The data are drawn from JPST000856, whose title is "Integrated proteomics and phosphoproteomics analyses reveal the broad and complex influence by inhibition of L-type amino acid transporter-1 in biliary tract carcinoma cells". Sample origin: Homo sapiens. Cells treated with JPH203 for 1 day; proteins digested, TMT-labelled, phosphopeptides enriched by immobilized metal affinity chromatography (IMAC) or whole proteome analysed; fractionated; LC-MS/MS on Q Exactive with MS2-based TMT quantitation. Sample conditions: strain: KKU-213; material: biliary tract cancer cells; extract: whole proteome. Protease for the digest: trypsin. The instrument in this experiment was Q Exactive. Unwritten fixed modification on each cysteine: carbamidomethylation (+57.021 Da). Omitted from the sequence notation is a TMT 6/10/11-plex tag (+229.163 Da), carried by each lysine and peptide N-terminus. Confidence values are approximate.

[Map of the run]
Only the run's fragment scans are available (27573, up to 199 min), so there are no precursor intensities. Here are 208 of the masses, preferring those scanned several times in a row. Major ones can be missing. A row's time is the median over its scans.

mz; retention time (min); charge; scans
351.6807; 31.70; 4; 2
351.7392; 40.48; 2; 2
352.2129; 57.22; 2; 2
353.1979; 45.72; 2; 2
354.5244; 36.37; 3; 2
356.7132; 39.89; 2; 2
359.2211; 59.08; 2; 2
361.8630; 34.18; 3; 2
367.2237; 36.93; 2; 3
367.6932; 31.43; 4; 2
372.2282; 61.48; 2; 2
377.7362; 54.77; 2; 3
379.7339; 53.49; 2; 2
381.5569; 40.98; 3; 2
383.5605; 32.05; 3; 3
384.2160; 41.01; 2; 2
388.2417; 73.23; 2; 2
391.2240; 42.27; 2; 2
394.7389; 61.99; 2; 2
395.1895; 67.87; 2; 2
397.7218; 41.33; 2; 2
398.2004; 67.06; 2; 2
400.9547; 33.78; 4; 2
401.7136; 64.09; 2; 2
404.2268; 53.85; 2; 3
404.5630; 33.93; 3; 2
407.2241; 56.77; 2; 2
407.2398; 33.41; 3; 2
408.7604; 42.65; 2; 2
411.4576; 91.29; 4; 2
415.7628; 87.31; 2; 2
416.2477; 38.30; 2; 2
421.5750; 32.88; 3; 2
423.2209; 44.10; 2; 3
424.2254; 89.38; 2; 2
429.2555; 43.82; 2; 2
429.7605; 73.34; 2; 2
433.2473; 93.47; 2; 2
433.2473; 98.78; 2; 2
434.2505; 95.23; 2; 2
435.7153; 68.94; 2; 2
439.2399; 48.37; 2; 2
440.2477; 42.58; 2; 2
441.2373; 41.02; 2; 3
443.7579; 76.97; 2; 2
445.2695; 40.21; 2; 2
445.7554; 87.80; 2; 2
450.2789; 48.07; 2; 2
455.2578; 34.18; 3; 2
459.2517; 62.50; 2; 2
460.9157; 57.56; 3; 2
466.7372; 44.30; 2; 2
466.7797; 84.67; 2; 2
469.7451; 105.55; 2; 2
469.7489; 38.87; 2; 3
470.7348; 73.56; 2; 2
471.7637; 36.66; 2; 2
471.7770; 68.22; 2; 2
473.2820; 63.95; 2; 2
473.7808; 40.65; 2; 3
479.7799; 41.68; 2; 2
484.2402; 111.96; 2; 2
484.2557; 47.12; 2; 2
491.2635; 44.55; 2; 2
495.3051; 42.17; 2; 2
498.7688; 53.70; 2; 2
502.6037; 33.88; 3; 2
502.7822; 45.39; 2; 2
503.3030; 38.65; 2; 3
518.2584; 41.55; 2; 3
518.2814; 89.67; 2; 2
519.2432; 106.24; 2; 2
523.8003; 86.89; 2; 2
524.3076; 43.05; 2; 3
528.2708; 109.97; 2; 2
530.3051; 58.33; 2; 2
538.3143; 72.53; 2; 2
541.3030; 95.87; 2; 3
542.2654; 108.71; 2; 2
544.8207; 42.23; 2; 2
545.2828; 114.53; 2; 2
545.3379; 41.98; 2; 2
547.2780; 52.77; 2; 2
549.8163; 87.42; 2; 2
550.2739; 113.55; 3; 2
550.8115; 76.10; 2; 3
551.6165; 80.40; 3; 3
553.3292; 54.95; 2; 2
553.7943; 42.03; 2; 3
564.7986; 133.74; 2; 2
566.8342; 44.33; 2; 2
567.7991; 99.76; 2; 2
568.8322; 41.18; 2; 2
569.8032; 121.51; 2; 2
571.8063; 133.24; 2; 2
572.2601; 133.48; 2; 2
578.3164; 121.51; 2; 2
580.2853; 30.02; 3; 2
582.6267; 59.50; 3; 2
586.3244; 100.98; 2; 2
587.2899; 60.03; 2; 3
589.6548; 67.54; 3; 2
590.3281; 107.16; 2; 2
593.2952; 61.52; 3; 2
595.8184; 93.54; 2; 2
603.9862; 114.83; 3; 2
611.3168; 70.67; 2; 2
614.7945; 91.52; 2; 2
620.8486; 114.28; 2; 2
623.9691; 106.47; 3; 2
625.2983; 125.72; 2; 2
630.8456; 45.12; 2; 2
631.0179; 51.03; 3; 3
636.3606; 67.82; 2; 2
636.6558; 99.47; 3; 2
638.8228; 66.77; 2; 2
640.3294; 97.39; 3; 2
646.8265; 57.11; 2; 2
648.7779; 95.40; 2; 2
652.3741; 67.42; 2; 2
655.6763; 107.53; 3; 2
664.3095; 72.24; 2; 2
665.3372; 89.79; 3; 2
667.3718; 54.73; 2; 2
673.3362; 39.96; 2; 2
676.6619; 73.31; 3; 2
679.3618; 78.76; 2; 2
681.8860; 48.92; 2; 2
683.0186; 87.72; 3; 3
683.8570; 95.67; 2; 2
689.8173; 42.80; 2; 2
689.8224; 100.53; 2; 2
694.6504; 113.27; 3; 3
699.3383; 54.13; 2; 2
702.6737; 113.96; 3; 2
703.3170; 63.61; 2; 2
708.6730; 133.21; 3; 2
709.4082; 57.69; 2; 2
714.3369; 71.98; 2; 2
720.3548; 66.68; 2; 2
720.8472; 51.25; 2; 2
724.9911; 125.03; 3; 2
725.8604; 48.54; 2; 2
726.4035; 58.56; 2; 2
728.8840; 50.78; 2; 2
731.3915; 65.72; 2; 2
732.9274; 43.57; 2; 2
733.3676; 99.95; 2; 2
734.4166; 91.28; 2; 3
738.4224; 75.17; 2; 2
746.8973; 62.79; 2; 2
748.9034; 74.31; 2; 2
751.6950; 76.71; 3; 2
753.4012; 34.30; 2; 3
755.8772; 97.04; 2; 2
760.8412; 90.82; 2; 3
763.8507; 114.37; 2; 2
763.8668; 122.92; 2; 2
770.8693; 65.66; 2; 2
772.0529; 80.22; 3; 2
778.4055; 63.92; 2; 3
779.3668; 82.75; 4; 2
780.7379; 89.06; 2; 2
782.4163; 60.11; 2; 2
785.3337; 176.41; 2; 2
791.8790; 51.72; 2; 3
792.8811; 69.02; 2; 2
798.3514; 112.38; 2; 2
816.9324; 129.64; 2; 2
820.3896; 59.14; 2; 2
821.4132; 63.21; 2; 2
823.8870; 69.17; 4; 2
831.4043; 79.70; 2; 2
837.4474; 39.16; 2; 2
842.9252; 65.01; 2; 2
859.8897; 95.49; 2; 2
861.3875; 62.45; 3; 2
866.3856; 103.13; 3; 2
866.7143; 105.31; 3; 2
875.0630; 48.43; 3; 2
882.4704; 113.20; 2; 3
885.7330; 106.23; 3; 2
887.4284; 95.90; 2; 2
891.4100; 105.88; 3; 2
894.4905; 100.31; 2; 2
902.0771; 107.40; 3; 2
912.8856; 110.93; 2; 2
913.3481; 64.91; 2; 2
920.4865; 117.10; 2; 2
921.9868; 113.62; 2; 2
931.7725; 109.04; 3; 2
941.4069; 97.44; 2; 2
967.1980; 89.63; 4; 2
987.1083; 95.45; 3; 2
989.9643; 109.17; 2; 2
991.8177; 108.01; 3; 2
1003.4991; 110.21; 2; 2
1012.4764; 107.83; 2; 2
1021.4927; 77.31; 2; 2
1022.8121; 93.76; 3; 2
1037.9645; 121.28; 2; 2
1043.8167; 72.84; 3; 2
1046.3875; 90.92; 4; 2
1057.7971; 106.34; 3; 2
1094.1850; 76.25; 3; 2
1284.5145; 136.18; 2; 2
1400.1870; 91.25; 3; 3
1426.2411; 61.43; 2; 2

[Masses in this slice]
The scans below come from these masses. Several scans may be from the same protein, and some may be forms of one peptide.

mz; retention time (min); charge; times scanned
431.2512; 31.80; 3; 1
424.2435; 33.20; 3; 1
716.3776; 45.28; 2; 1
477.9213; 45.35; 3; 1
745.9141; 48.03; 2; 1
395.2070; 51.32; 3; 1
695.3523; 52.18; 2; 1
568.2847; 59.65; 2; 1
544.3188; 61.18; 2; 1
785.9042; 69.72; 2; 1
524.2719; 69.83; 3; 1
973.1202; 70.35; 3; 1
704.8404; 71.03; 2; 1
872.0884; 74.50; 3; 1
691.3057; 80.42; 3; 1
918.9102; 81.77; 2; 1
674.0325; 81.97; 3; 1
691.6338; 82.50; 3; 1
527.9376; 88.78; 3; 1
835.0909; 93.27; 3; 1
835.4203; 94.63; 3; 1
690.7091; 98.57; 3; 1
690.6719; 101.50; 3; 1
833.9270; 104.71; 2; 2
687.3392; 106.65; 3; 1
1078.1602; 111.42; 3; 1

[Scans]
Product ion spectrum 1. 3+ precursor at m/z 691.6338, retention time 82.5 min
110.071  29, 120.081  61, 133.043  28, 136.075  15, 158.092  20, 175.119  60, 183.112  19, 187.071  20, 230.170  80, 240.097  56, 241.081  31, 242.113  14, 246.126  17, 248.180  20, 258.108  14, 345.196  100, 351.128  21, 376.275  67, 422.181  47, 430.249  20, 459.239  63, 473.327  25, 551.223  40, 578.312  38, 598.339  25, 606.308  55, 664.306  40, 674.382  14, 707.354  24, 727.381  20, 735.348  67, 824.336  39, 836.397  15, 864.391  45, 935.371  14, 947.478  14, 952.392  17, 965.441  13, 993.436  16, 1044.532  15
Labelled peaks:
120.081  imm F
133.043  imm C(cam)
158.092  y1-NH3
175.119  y1
230.170  cleaved tag
240.097  internal EQ-H2O
258.108  internal EQ
345.196  b1
422.181  y3
459.239  b2
551.223  y4
578.312  a3
606.308  b3
664.306  y5
707.354  a4
735.348  b4
824.336  y6
836.397  a5
864.391  b5
935.371  y7-NH3
952.392  y7
965.441  a6
993.436  b6
Top candidate: N(deam)NFEEEQQCLESCR (confidence 95%)
Source protein: Kunitz-type protease inhibitor 1 (SPINT1, O43278)

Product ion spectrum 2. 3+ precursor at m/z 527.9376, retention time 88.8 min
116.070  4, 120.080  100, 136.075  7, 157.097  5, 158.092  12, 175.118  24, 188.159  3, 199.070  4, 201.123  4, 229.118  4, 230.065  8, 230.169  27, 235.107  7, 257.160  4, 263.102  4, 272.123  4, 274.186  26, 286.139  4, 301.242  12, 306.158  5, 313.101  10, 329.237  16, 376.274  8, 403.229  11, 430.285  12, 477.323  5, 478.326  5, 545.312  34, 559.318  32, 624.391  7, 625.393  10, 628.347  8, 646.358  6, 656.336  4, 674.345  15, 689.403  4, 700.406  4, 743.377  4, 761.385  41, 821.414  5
Labelled peaks:
120.080  imm F
157.097  internal GV
158.092  y1-NH3
175.118  y1
201.123  internal VE-CO
229.118  internal VE
230.169  cleaved tag
235.107  internal DF-CO
257.160  y2-NH3
263.102  internal DF
272.123  internal DGV
274.186  y2
286.139  internal GVE
301.242  a1
329.237  b1
403.229  y3
430.285  b2
545.312  b3
559.318  y5
628.347  b4-H2O
646.358  b4
656.336  y6-H2O
674.345  y6
743.377  b5-H2O
761.385  b5
821.414  y7
Top candidate: VTDTDFDGVEVR (confidence 99%)
Source protein: Neutral cholesterol ester hydrolase 1 (NCEH1, Q6PIU2)

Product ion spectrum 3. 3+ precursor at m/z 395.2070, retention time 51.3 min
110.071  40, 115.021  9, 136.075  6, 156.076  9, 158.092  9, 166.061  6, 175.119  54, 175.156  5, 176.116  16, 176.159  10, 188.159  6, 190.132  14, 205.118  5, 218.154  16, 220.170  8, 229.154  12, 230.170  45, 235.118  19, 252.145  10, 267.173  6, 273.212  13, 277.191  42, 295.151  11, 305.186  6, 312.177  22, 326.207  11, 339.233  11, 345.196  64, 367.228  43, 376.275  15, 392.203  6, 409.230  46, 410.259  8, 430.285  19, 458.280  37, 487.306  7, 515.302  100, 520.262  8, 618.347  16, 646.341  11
Labelled peaks:
110.071  imm H
158.092  y1-NH3
175.119  y1
205.118  y3^2+
230.170  cleaved tag
235.118  internal PH
295.151  y2-NH3
312.177  y2
345.196  b1
392.203  y3-NH3
409.230  y3
430.285  a2
458.280  b2
487.306  a3
515.302  b3
520.262  y4-H2O
618.347  a4
646.341  b4
Top candidate: DLGMEPHR (confidence 99%)
Source protein: Proteasome subunit beta type-1 (PSMB1, P20618)

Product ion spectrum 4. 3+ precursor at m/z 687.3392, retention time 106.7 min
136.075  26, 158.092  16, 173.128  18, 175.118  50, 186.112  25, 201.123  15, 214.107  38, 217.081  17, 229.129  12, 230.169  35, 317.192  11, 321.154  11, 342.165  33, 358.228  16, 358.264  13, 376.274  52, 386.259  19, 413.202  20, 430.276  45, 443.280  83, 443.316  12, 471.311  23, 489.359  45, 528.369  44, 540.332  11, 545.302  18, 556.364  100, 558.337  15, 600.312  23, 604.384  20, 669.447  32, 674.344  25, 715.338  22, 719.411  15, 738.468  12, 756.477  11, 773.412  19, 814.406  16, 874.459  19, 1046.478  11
Labelled peaks:
136.075  imm Y
158.092  y1-NH3
175.118  y1
230.169  cleaved tag
321.154  y2-NH3
358.228  b2
443.316  a3
471.311  b3
540.332  b4-H2O
558.337  b4
600.312  y4
715.338  y5
814.406  y6
1046.478  b8
Top candidate: AGLSEEDDSLVDVYYR (confidence 99%)
Source protein: Protein RRP5 homolog (PDCD11, Q14690)
Looks chimeric with: GVGIISEGNETVEDIAAR (3+, m/z 687.03): y3 317.192, b2 386.259, y4 430.276, b3 443.280, y5 545.302, b4 556.364, b5 669.447, y6 674.344, b6 756.477, y7 773.412, y8 874.459

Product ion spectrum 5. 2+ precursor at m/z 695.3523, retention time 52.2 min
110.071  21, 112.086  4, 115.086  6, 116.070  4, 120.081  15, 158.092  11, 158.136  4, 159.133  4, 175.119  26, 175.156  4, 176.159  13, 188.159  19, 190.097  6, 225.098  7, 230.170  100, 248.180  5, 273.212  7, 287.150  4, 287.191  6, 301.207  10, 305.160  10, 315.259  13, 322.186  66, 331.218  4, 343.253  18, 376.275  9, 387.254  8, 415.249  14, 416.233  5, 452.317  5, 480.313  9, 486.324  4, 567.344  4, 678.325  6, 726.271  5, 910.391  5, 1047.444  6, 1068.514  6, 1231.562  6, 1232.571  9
Labelled peaks:
110.071  imm H
112.086  imm R-NH3
120.081  imm F
158.092  y1-NH3
175.119  y1
225.098  internal HS
230.170  cleaved tag
305.160  y2-NH3
315.259  a1
322.186  y2
343.253  b1
452.317  a2
480.313  b2
567.344  b3
910.391  y7
1047.444  y8
1068.514  b7
Top candidate: LHSQEEDFR (confidence 99%)
Source protein: GRIP1-associated protein 1 (GRIPAP1, Q4V328)

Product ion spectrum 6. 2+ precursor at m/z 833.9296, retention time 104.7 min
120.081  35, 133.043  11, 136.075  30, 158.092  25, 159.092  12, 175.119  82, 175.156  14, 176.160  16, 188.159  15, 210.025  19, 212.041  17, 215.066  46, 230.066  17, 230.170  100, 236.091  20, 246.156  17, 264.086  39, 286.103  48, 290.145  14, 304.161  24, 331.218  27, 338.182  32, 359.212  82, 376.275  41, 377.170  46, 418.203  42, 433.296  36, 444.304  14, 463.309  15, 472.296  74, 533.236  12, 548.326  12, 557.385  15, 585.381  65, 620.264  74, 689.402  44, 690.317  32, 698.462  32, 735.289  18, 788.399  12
Labelled peaks:
120.081  imm F
158.092  y1-NH3
175.119  y1
230.170  cleaved tag
304.161  y2
331.218  a1
359.212  b1
418.203  y3
444.304  a2
472.296  b2
533.236  y4
557.385  a3
585.381  b3
620.264  y5
698.462  b4
735.289  y6
Top candidate: ELILFSN(deam)SDNER (confidence 99%)
Source protein: DNA topoisomerase 2-alpha (TOP2A, P11388) (or a close relative)

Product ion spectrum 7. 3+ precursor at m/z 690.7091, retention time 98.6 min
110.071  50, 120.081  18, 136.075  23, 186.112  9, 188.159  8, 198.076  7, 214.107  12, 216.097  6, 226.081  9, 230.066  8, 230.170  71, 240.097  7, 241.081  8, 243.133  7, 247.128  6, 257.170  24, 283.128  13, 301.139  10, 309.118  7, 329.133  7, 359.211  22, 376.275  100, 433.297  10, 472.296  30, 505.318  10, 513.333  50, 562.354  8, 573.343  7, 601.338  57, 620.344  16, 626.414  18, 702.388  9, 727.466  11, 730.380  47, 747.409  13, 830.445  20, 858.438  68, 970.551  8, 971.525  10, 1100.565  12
Labelled peaks:
110.071  imm H
230.170  cleaved tag
243.133  internal LE
257.170  y2^2+
359.211  b1
376.275  y1
472.296  b2
513.333  y2
573.343  a3
601.338  b3
626.414  y3
702.388  a4
727.466  y4
730.380  b4
830.445  a5
858.438  b5
970.551  y6
971.525  b6
1100.565  b7
Top candidate: ELEEQLENETLHK (confidence 99%)
Source protein: Shootin-1 (SHTN1, A0MZ66)

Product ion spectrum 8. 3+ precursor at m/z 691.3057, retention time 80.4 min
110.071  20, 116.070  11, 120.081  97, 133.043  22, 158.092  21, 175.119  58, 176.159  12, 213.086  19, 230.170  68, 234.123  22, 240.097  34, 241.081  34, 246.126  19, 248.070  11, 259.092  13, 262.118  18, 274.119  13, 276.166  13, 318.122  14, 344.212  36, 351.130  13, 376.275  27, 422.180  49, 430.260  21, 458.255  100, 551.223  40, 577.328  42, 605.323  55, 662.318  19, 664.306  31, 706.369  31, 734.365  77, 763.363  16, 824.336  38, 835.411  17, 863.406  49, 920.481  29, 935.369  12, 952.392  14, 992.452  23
Compared with scan 1, this peptide measures about 0.98 Da lighter. The peaks in common include that scan's y1, y3, y4, y5, y6 and y7. Shifted by that mass: scan 1's b1 to 344.212, b2 to 458.255, b3 to 605.323, b4 to 734.365, b5 to 863.406.
Labelled peaks:
120.081  imm F
133.043  imm C(cam)
158.092  y1-NH3
175.119  y1
230.170  cleaved tag
234.123  internal NF-CO
241.081  internal EE-H2O
246.126  internal CL-CO
248.070  internal SC
259.092  internal EE
262.118  internal NF
274.119  internal CL
318.122  y2-NH3
344.212  b1
422.180  y3
430.260  a2
458.255  b2
551.223  y4
577.328  a3
605.323  b3
664.306  y5
706.369  a4
734.365  b4
824.336  y6
835.411  a5
863.406  b5
935.369  y7-NH3
952.392  y7
992.452  b6
Top candidate: NNFEEEQQCLESCR (confidence 99%)
Source protein: Kunitz-type protease inhibitor 1 (SPINT1, O43278)

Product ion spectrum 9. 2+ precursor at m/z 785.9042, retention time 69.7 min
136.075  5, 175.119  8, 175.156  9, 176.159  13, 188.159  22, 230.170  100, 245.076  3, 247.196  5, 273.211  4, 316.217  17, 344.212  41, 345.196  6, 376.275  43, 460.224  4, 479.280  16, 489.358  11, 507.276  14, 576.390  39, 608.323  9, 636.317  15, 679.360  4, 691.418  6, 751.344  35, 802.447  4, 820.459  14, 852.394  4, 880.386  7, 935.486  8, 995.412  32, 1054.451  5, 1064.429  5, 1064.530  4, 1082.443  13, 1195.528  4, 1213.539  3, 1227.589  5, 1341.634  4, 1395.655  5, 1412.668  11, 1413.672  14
Labelled peaks:
136.075  imm Y
230.170  cleaved tag
245.076  internal ED
316.217  a1
344.212  b1
376.275  y1
479.280  a2
489.358  y2
507.276  b2
576.390  y3
608.323  a3
636.317  b3
691.418  y4
751.344  b4
802.447  y5-H2O
820.459  y5
852.394  a5
880.386  b5
935.486  y6
995.412  b6
1054.451  a7
1064.429  b7-H2O
1064.530  y7
1082.443  b7
1195.528  b8
1227.589  y8
Top candidate: NYEDEDSLK (confidence 99%)
Source protein: DNA topoisomerase 2-alpha (TOP2A, P11388)

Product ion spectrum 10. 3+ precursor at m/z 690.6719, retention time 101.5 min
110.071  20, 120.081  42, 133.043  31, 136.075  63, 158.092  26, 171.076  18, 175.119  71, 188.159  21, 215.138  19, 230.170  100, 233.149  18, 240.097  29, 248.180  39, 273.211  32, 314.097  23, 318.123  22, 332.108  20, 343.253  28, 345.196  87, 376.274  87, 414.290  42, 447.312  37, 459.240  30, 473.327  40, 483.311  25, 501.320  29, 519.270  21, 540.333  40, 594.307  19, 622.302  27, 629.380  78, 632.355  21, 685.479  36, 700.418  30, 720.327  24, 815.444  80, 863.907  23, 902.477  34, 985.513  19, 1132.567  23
Labelled peaks:
133.043  imm C(cam)
136.075  imm Y
158.092  y1-NH3
175.119  y1
230.170  cleaved tag
318.123  y2-NH3
345.196  b1
459.240  b2
519.270  y4
594.307  a3
622.302  b3
632.355  y5
Top candidate: N(deam)NYLREEECILACR (confidence 70%); NN(deam)YLREEECILACR (confidence 5%); other (confidence 25%)
Positional isomers that this scan does not fully resolve.
Source protein: Kunitz-type protease inhibitor 1 (SPINT1, O43278), if the peptide is right

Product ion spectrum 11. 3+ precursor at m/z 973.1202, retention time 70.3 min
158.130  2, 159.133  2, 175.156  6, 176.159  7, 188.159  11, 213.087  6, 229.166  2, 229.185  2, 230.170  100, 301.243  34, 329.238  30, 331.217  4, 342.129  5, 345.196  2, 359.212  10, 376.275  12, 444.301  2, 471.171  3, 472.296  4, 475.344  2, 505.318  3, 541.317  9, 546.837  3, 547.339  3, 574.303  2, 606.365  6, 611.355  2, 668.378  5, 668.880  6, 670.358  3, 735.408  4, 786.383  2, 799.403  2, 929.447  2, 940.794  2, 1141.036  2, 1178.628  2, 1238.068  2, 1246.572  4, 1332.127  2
Labelled peaks:
230.170  cleaved tag
301.243  a1
329.238  b1
342.129  internal PDE
376.275  y1
471.171  internal PDEE
505.318  y2
541.317  b3
546.837  y5^2+
547.339  y5^2+ isotope
606.365  y3
611.355  y6^2+
668.378  y7^2+
668.880  y7^2+ isotope
670.358  b4
735.408  y4
799.403  b5
Top candidate: VPDEEENEES(ph)DNEKETEK (confidence 99%)
Source protein: DNA topoisomerase 2-alpha (TOP2A, P11388)

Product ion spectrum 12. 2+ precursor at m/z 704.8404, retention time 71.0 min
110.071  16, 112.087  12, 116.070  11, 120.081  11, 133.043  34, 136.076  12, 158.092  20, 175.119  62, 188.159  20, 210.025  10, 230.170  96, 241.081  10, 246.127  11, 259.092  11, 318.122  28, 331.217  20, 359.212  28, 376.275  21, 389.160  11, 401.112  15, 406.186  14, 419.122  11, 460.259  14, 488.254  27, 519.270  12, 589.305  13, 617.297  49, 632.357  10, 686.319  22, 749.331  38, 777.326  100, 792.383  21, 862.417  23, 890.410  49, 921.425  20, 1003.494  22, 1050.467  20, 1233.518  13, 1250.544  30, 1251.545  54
Labelled peaks:
112.087  imm R-NH3
133.043  imm C(cam)
158.092  y1-NH3
175.119  y1
230.170  cleaved tag
241.081  internal EE-H2O
259.092  internal EE
318.122  y2-NH3
331.217  a1
359.212  b1
389.160  y3-NH3
401.112  internal EEC-H2O
406.186  y3
419.122  internal EEC
460.259  a2
488.254  b2
519.270  y4
589.305  a3
617.297  b3
632.357  y5
749.331  a4
777.326  b4
792.383  y6
862.417  a5
890.410  b5
921.425  y7
1003.494  b6
1050.467  y8
Top candidate: EEECILACR (confidence 99%)
Source protein: Kunitz-type protease inhibitor 1 (SPINT1, O43278)

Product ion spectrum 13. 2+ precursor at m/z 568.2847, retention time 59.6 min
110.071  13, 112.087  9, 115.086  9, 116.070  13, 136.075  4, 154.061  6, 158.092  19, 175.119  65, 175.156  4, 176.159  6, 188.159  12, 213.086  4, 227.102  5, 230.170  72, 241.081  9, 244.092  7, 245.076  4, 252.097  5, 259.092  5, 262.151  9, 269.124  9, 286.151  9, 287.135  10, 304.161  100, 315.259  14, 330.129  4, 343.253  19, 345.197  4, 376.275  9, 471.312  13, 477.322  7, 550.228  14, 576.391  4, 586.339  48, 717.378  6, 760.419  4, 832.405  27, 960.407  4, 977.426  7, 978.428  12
Labelled peaks:
112.087  imm R-NH3
158.092  y1-NH3
175.119  y1
230.170  cleaved tag
244.092  internal QD
245.076  internal DE
286.151  y2-H2O
287.135  y2-NH3
304.161  y2
315.259  a1
343.253  b1
471.312  b2
550.228  y4
586.339  b3
717.378  b4
832.405  b5
Top candidate: LQDMDER (confidence 99%)
Source protein: Cdc42-interacting protein 4 (TRIP10, Q15642)

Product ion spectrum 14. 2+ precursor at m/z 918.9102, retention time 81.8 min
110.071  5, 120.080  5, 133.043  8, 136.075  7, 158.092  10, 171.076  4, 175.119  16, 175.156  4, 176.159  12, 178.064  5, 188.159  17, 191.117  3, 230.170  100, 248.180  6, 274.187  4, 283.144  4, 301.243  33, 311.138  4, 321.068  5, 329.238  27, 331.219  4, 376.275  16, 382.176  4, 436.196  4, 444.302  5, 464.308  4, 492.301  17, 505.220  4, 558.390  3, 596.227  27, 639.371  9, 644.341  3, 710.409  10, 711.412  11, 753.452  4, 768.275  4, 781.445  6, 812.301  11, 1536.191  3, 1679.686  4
Labelled peaks:
120.080  imm F
133.043  imm C(cam)
136.075  imm Y
158.092  y1-NH3
175.119  y1
230.170  cleaved tag
283.144  internal YF-CO
301.243  a1
311.138  internal YF
321.068  internal CC
329.238  b1
382.176  internal YFA
436.196  y3
464.308  a2
492.301  b2
596.227  y4
639.371  b3
710.409  b4
753.452  a5
781.445  b5
812.301  y6
Top candidate: VYFAAEDTDCCTR (confidence 99%)
Source protein: Phospholipid scramblase 1 (PLSCR1, O15162)

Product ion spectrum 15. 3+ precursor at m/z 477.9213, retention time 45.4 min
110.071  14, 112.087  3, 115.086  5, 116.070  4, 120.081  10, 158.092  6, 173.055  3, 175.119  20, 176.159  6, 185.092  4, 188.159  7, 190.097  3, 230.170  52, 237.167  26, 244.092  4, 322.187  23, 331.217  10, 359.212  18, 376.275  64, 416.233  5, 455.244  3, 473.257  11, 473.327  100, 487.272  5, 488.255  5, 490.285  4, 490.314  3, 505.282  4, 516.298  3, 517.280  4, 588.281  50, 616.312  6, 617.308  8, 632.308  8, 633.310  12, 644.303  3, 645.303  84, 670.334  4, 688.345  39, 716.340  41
Labelled peaks:
173.055  internal GD
230.170  cleaved tag
237.167  y2^2+
244.092  internal DGA
331.217  a1
359.212  b1
376.275  y1
416.233  b2
455.244  b3-H2O
473.257  b3
473.327  y2
588.281  b4
617.308  a5
645.303  b5
688.345  a6
716.340  b6
Top candidate: EGGDGAAGDPK (confidence 99%)
Source protein: 28 kDa heat- and acid-stable phosphoprotein (PDAP1, Q13442)

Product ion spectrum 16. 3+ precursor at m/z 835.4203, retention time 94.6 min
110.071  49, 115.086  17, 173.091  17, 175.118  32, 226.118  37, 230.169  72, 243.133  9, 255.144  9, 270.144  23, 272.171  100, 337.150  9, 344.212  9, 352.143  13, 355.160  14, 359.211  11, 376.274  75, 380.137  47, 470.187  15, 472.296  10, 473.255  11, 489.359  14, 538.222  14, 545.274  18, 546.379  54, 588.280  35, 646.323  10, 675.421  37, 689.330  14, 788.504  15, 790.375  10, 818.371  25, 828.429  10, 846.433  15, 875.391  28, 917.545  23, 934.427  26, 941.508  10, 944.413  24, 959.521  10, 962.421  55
Labelled peaks:
226.118  internal PQ
230.169  cleaved tag
243.133  internal EL
337.150  internal PQE-H2O
344.212  b1
355.160  internal PQE
376.274  y1
470.187  internal PQED
473.255  b2
489.359  y2
546.379  y3
588.280  b3
675.421  y4
689.330  b4
788.504  y5
790.375  a5
818.371  b5
875.391  b6
917.545  y6
934.427  a7
944.413  b7-H2O
962.421  b7
Top candidate: NEN(deam)TEGSPQEDGVELEGLK (confidence 98%)
Source protein: DNA topoisomerase 2-alpha (TOP2A, P11388)

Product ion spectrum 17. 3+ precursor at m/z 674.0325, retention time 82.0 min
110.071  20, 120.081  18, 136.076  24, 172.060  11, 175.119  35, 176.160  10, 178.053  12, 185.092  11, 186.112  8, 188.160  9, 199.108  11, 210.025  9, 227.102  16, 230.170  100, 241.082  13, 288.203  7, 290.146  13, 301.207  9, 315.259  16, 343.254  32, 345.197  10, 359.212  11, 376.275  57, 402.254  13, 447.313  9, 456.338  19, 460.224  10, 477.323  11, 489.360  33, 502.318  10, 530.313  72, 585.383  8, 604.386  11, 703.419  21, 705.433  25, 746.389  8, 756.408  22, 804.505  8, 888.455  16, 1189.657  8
Labelled peaks:
230.170  cleaved tag
301.207  b1
376.275  y1
402.254  b2
489.360  y2
502.318  a3
530.313  b3
604.386  y3
705.433  y4
756.408  b5
804.505  y5
Top candidate: ATQPETTEEVTDLK (confidence 99%)
Source protein: Shootin-1 (SHTN1, A0MZ66)

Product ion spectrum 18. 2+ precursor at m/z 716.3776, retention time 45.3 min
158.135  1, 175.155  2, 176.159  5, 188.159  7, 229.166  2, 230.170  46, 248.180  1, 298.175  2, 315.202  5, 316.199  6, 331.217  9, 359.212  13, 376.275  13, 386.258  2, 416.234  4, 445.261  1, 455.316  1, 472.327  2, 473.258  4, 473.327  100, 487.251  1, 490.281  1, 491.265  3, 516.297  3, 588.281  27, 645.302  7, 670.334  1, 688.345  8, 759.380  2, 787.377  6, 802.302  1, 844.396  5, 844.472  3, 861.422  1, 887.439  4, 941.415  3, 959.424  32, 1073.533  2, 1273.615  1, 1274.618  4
The same neutral mass as scan 15, at another charge and at about the same time. The peaks in common include that scan's b1, b2, b3, b4, b5, y1 and y2.
Labelled peaks:
230.170  cleaved tag
331.217  a1
359.212  b1
376.275  y1
416.234  b2
445.261  a3
455.316  y2-H2O
473.258  b3
473.327  y2
588.281  b4
645.302  b5
759.380  a7
787.377  b7
844.396  b8
844.472  y7
941.415  b9-H2O
959.424  b9
1073.533  y10
Top candidate: EGGDGAAGDPK (confidence 99%)
Source protein: 28 kDa heat- and acid-stable phosphoprotein (PDAP1, Q13442)

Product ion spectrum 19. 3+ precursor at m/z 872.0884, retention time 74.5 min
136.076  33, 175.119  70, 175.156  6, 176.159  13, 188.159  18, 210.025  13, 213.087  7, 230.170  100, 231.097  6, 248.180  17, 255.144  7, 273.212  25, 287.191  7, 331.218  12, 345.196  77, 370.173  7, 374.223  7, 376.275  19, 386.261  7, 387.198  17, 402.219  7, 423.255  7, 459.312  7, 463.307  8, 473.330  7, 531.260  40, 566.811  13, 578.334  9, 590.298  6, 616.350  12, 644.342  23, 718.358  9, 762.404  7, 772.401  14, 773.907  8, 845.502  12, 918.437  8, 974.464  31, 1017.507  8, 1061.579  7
Labelled peaks:
136.076  imm Y
175.119  y1
213.087  internal PD
230.170  cleaved tag
231.097  internal TE
345.196  b1
370.173  y3-NH3
374.223  a2
387.198  y3
402.219  b2
423.255  y5^2+
459.312  internal TK
531.260  b3
566.811  y8^2+
616.350  a4
644.342  b4
772.401  b5
845.502  y5
974.464  b7
1061.579  y7
Top candidate: N(deam)GELQSDYTEDATDTKPDR (confidence 99%)
Source protein: Roquin-2 (RC3H2, Q9HBD1)

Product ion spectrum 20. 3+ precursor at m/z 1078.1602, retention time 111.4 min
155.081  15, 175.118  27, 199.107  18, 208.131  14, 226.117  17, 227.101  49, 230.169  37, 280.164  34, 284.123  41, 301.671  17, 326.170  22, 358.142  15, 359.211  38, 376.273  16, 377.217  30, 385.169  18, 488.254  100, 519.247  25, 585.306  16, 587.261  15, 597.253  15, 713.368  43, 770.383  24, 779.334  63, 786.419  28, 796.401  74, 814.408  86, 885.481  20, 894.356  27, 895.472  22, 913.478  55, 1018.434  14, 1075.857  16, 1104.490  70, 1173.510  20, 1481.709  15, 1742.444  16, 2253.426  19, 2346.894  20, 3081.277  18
Labelled peaks:
155.081  internal PG
175.118  y1
199.107  internal TP
226.117  internal PQ
227.101  internal EP
230.169  cleaved tag
284.123  internal PGE
326.170  internal VPE
358.142  internal PEM
359.211  b1
385.169  internal PGET
488.254  b2
519.247  y4
585.306  b3
587.261  y10-H3PO4^2+
713.368  b4
779.334  y6
786.419  a5
796.401  b5-H2O
814.408  b5
885.481  a6
894.356  y7
895.472  b6-H2O
913.478  b6
1104.490  y9
1173.510  y10-H3PO4
Top candidate: EEPQTVPEMPGETPPLS(ph)PIDMESQER (confidence 90%)
Source protein: Transcription factor Jun (JUN, P05412)

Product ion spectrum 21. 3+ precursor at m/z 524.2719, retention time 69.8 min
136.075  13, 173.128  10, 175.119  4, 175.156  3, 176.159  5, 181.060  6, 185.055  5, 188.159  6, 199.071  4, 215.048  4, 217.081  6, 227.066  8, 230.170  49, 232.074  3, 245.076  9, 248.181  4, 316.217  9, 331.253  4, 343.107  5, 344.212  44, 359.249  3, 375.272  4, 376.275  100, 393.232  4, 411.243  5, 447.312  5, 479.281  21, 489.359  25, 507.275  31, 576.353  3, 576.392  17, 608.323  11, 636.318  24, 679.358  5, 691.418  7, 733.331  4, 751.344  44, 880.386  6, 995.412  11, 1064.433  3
Same neutral mass as scan 9, at another charge and at about the same time. Shared peaks include scan 9's b3, b4, b5, b6, y1, y2, y3 and y4.
Labelled peaks:
136.075  imm Y
217.081  internal ED-CO
227.066  internal ED-H2O
230.170  cleaved tag
245.076  internal ED
316.217  a1
344.212  b1
359.249  y1-NH3
376.275  y1
479.281  a2
489.359  y2
507.275  b2
576.392  y3
608.323  a3
636.318  b3
691.418  y4
733.331  b4-H2O
751.344  b4
880.386  b5
995.412  b6
1064.433  b7-H2O
Top candidate: NYEDEDSLK (confidence 99%)
Source protein: DNA topoisomerase 2-alpha (TOP2A, P11388)

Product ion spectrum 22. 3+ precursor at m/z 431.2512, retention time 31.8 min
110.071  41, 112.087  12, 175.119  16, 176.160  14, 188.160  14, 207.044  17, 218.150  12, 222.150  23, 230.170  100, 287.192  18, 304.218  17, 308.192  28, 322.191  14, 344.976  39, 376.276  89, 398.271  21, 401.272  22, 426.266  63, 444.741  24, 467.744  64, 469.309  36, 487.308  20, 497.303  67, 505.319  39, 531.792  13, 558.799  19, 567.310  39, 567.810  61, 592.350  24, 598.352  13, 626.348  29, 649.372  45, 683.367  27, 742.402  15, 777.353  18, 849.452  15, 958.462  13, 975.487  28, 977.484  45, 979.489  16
Labelled peaks:
112.087  imm R-NH3
222.150  b2^2+
230.170  cleaved tag
287.192  b1
322.191  b4^2+
376.276  y1
426.266  b2-NH3
487.308  y2-H2O
497.303  b3-NH3
505.319  y2
592.350  y3
626.348  b4-NH3
649.372  y4
683.367  b5-NH3
849.452  y6
Top candidate: GRAEGSEK (confidence 99%)
Source protein: Leucine-rich repeat-containing protein 47 (LRRC47, Q8N1G4)

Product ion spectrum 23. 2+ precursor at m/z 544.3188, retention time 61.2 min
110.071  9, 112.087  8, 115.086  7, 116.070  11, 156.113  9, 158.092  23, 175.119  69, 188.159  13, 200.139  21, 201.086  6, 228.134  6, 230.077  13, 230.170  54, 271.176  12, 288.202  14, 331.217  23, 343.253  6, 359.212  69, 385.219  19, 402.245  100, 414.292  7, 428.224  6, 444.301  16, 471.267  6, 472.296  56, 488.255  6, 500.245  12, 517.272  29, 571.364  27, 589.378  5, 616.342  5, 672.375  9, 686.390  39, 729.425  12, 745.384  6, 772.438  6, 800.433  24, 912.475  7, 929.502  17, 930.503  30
Labelled peaks:
112.087  imm R-NH3
158.092  y1-NH3
175.119  y1
200.139  internal NI-CO
228.134  internal NI
230.077  internal N(deam)N
230.170  cleaved tag
271.176  y2-NH3
288.202  y2
331.217  a1
359.212  b1
385.219  y3-NH3
402.245  y3
444.301  a2
472.296  b2
500.245  y4-NH3
517.272  y4
571.364  b3
616.342  y5
686.390  b4
729.425  y6
772.438  a5
800.433  b5
Top candidate: EIVN(deam)NIR (confidence 98%)
Source protein: DNA topoisomerase 2-alpha (TOP2A, P11388) (or a close relative)

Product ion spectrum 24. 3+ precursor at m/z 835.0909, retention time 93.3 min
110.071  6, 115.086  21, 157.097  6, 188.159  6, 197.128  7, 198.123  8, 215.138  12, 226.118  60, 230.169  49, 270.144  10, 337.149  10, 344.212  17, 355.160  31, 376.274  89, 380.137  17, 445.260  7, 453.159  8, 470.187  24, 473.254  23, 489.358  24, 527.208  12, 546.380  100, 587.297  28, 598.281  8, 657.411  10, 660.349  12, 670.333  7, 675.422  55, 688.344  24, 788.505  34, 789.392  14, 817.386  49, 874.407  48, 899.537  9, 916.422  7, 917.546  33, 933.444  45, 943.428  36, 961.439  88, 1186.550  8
Relative to scan 16, this peptide measures about 0.99 Da lighter. The peaks in common include that scan's b1, b2, y1, y2, y3, y4, y5 and y6. Moved by the same mass: that scan's b3 to 587.297, b4 to 688.344, b5 to 817.386, b6 to 874.407, b7 to 961.439.
Labelled peaks:
157.097  internal GV
198.123  internal PQ-CO
226.118  internal PQ
230.169  cleaved tag
337.149  internal PQE-H2O
344.212  b1
355.160  internal PQE
376.274  y1
445.260  a2
470.187  internal PQED
473.254  b2
489.358  y2
527.208  internal PQEDG
546.380  y3
587.297  b3
657.411  y4-H2O
660.349  a4
670.333  b4-H2O
675.422  y4
688.344  b4
788.505  y5
789.392  a5
817.386  b5
874.407  b6
899.537  y6-H2O
917.546  y6
933.444  a7
943.428  b7-H2O
961.439  b7
1186.550  b9
Top candidate: NENTEGSPQEDGVELEGLK (confidence 99%)
Source protein: DNA topoisomerase 2-alpha (TOP2A, P11388)

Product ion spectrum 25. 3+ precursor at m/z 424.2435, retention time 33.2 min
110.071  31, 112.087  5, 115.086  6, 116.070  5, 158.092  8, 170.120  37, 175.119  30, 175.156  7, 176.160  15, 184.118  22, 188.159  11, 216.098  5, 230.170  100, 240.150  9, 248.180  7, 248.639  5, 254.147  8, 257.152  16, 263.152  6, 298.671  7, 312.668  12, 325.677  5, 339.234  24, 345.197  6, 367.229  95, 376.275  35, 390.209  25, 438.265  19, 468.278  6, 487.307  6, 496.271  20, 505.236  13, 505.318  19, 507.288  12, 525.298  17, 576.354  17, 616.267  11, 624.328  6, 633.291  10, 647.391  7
Labelled peaks:
110.071  imm H
184.118  b1^2+
230.170  cleaved tag
248.639  b2^2+
312.668  b3^2+
339.234  a1
367.229  b1
376.275  y1
468.278  a2
487.307  y2-H2O
496.271  b2
505.318  y2
576.354  y3
624.328  b3
647.391  y4
Top candidate: HEQAAEK (confidence 98%)
Source protein: Protein WWC3 (WWC3, Q9ULE0)

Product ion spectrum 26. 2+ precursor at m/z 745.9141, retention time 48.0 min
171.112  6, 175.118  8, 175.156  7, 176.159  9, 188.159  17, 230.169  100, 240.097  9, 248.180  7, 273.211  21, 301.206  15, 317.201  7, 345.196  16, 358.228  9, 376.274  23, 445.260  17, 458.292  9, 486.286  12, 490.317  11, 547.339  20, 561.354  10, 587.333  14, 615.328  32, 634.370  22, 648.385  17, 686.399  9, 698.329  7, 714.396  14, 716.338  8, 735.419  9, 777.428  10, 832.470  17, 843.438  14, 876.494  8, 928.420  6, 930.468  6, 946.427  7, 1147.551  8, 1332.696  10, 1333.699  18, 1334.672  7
Labelled peaks:
230.169  cleaved tag
273.211  a1
301.206  b1
358.228  b2
376.274  y1
458.292  a3
486.286  b3
561.354  y3
587.333  a4
615.328  b4
648.385  y4
686.399  a5
714.396  b5
777.428  y5
843.438  b6
876.494  y6
930.468  b7
Top candidate: AGQEVESGQK (confidence 99%)
Source protein: Protein RRP5 homolog (PDCD11, Q14690)

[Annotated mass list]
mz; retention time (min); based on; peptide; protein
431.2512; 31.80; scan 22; GRAEGSEK; LRRC47
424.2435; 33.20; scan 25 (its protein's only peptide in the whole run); HEQAAEK; WWC3 (rests on one peptide)
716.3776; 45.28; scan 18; EGGDGAAGDPK; PDAP1
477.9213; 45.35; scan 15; EGGDGAAGDPK; PDAP1
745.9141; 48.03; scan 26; AGQEVESGQK; PDCD11
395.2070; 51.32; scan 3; DLGMEPHR; PSMB1
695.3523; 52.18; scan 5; LHSQEEDFR; GRIPAP1
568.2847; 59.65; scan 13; LQDMDER; TRIP10
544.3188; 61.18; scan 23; EIVN(deam)NIR; TOP2A (or a close relative)
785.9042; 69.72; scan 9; NYEDEDSLK; TOP2A
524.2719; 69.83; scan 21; NYEDEDSLK; TOP2A
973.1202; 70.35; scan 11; VPDEEENEES(ph)DNEKETEK; TOP2A
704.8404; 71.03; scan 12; EEECILACR; SPINT1
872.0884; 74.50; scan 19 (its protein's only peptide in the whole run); N(deam)GELQSDYTEDATDTKPDR; RC3H2 (rests on one peptide)
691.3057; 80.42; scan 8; NNFEEEQQCLESCR; SPINT1
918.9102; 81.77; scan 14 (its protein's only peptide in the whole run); VYFAAEDTDCCTR; PLSCR1 (rests on one peptide)
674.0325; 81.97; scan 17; ATQPETTEEVTDLK; SHTN1
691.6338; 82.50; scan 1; N(deam)NFEEEQQCLESCR; SPINT1
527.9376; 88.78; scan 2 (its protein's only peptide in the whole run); VTDTDFDGVEVR; NCEH1 (rests on one peptide)
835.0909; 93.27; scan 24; NENTEGSPQEDGVELEGLK; TOP2A
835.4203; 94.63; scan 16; NEN(deam)TEGSPQEDGVELEGLK; TOP2A
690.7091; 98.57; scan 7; ELEEQLENETLHK; SHTN1
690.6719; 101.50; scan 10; N(deam)NYLREEECILACR (uncertain); SPINT1, if the peptide is right
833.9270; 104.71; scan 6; ELILFSN(deam)SDNER; TOP2A (or a close relative)
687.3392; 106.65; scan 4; AGLSEEDDSLVDVYYR; PDCD11
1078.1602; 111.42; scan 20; EEPQTVPEMPGETPPLS(ph)PIDMESQER; JUN

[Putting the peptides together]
- Scans 1, 8 and 12: 2 peptides of Kunitz-type protease inhibitor 1 (SPINT1, O43278). These scans cover residues 293-301 and 429-442 of its 529 residues. Scan 10 may belong here too.
- Scans 4 and 26: 2 peptides of Protein RRP5 homolog (PDCD11, Q14690). These scans cover residues 882-891 and 1490-1505 of its 1871 residues.
- Scans 6, 9, 11, 16, 21, 23 and 24: 5 peptides of DNA topoisomerase 2-alpha (TOP2A, P11388). These scans cover residues 521-529, 702-713, 871-877, 1097-1114 and 1241-1259 of its 1531 residues. 2 of the peptides could also come from a close relative.
- Scans 7 and 17: 2 peptides of Shootin-1 (SHTN1, A0MZ66). These scans cover residues 289-301 and 393-406 of its 631 residues.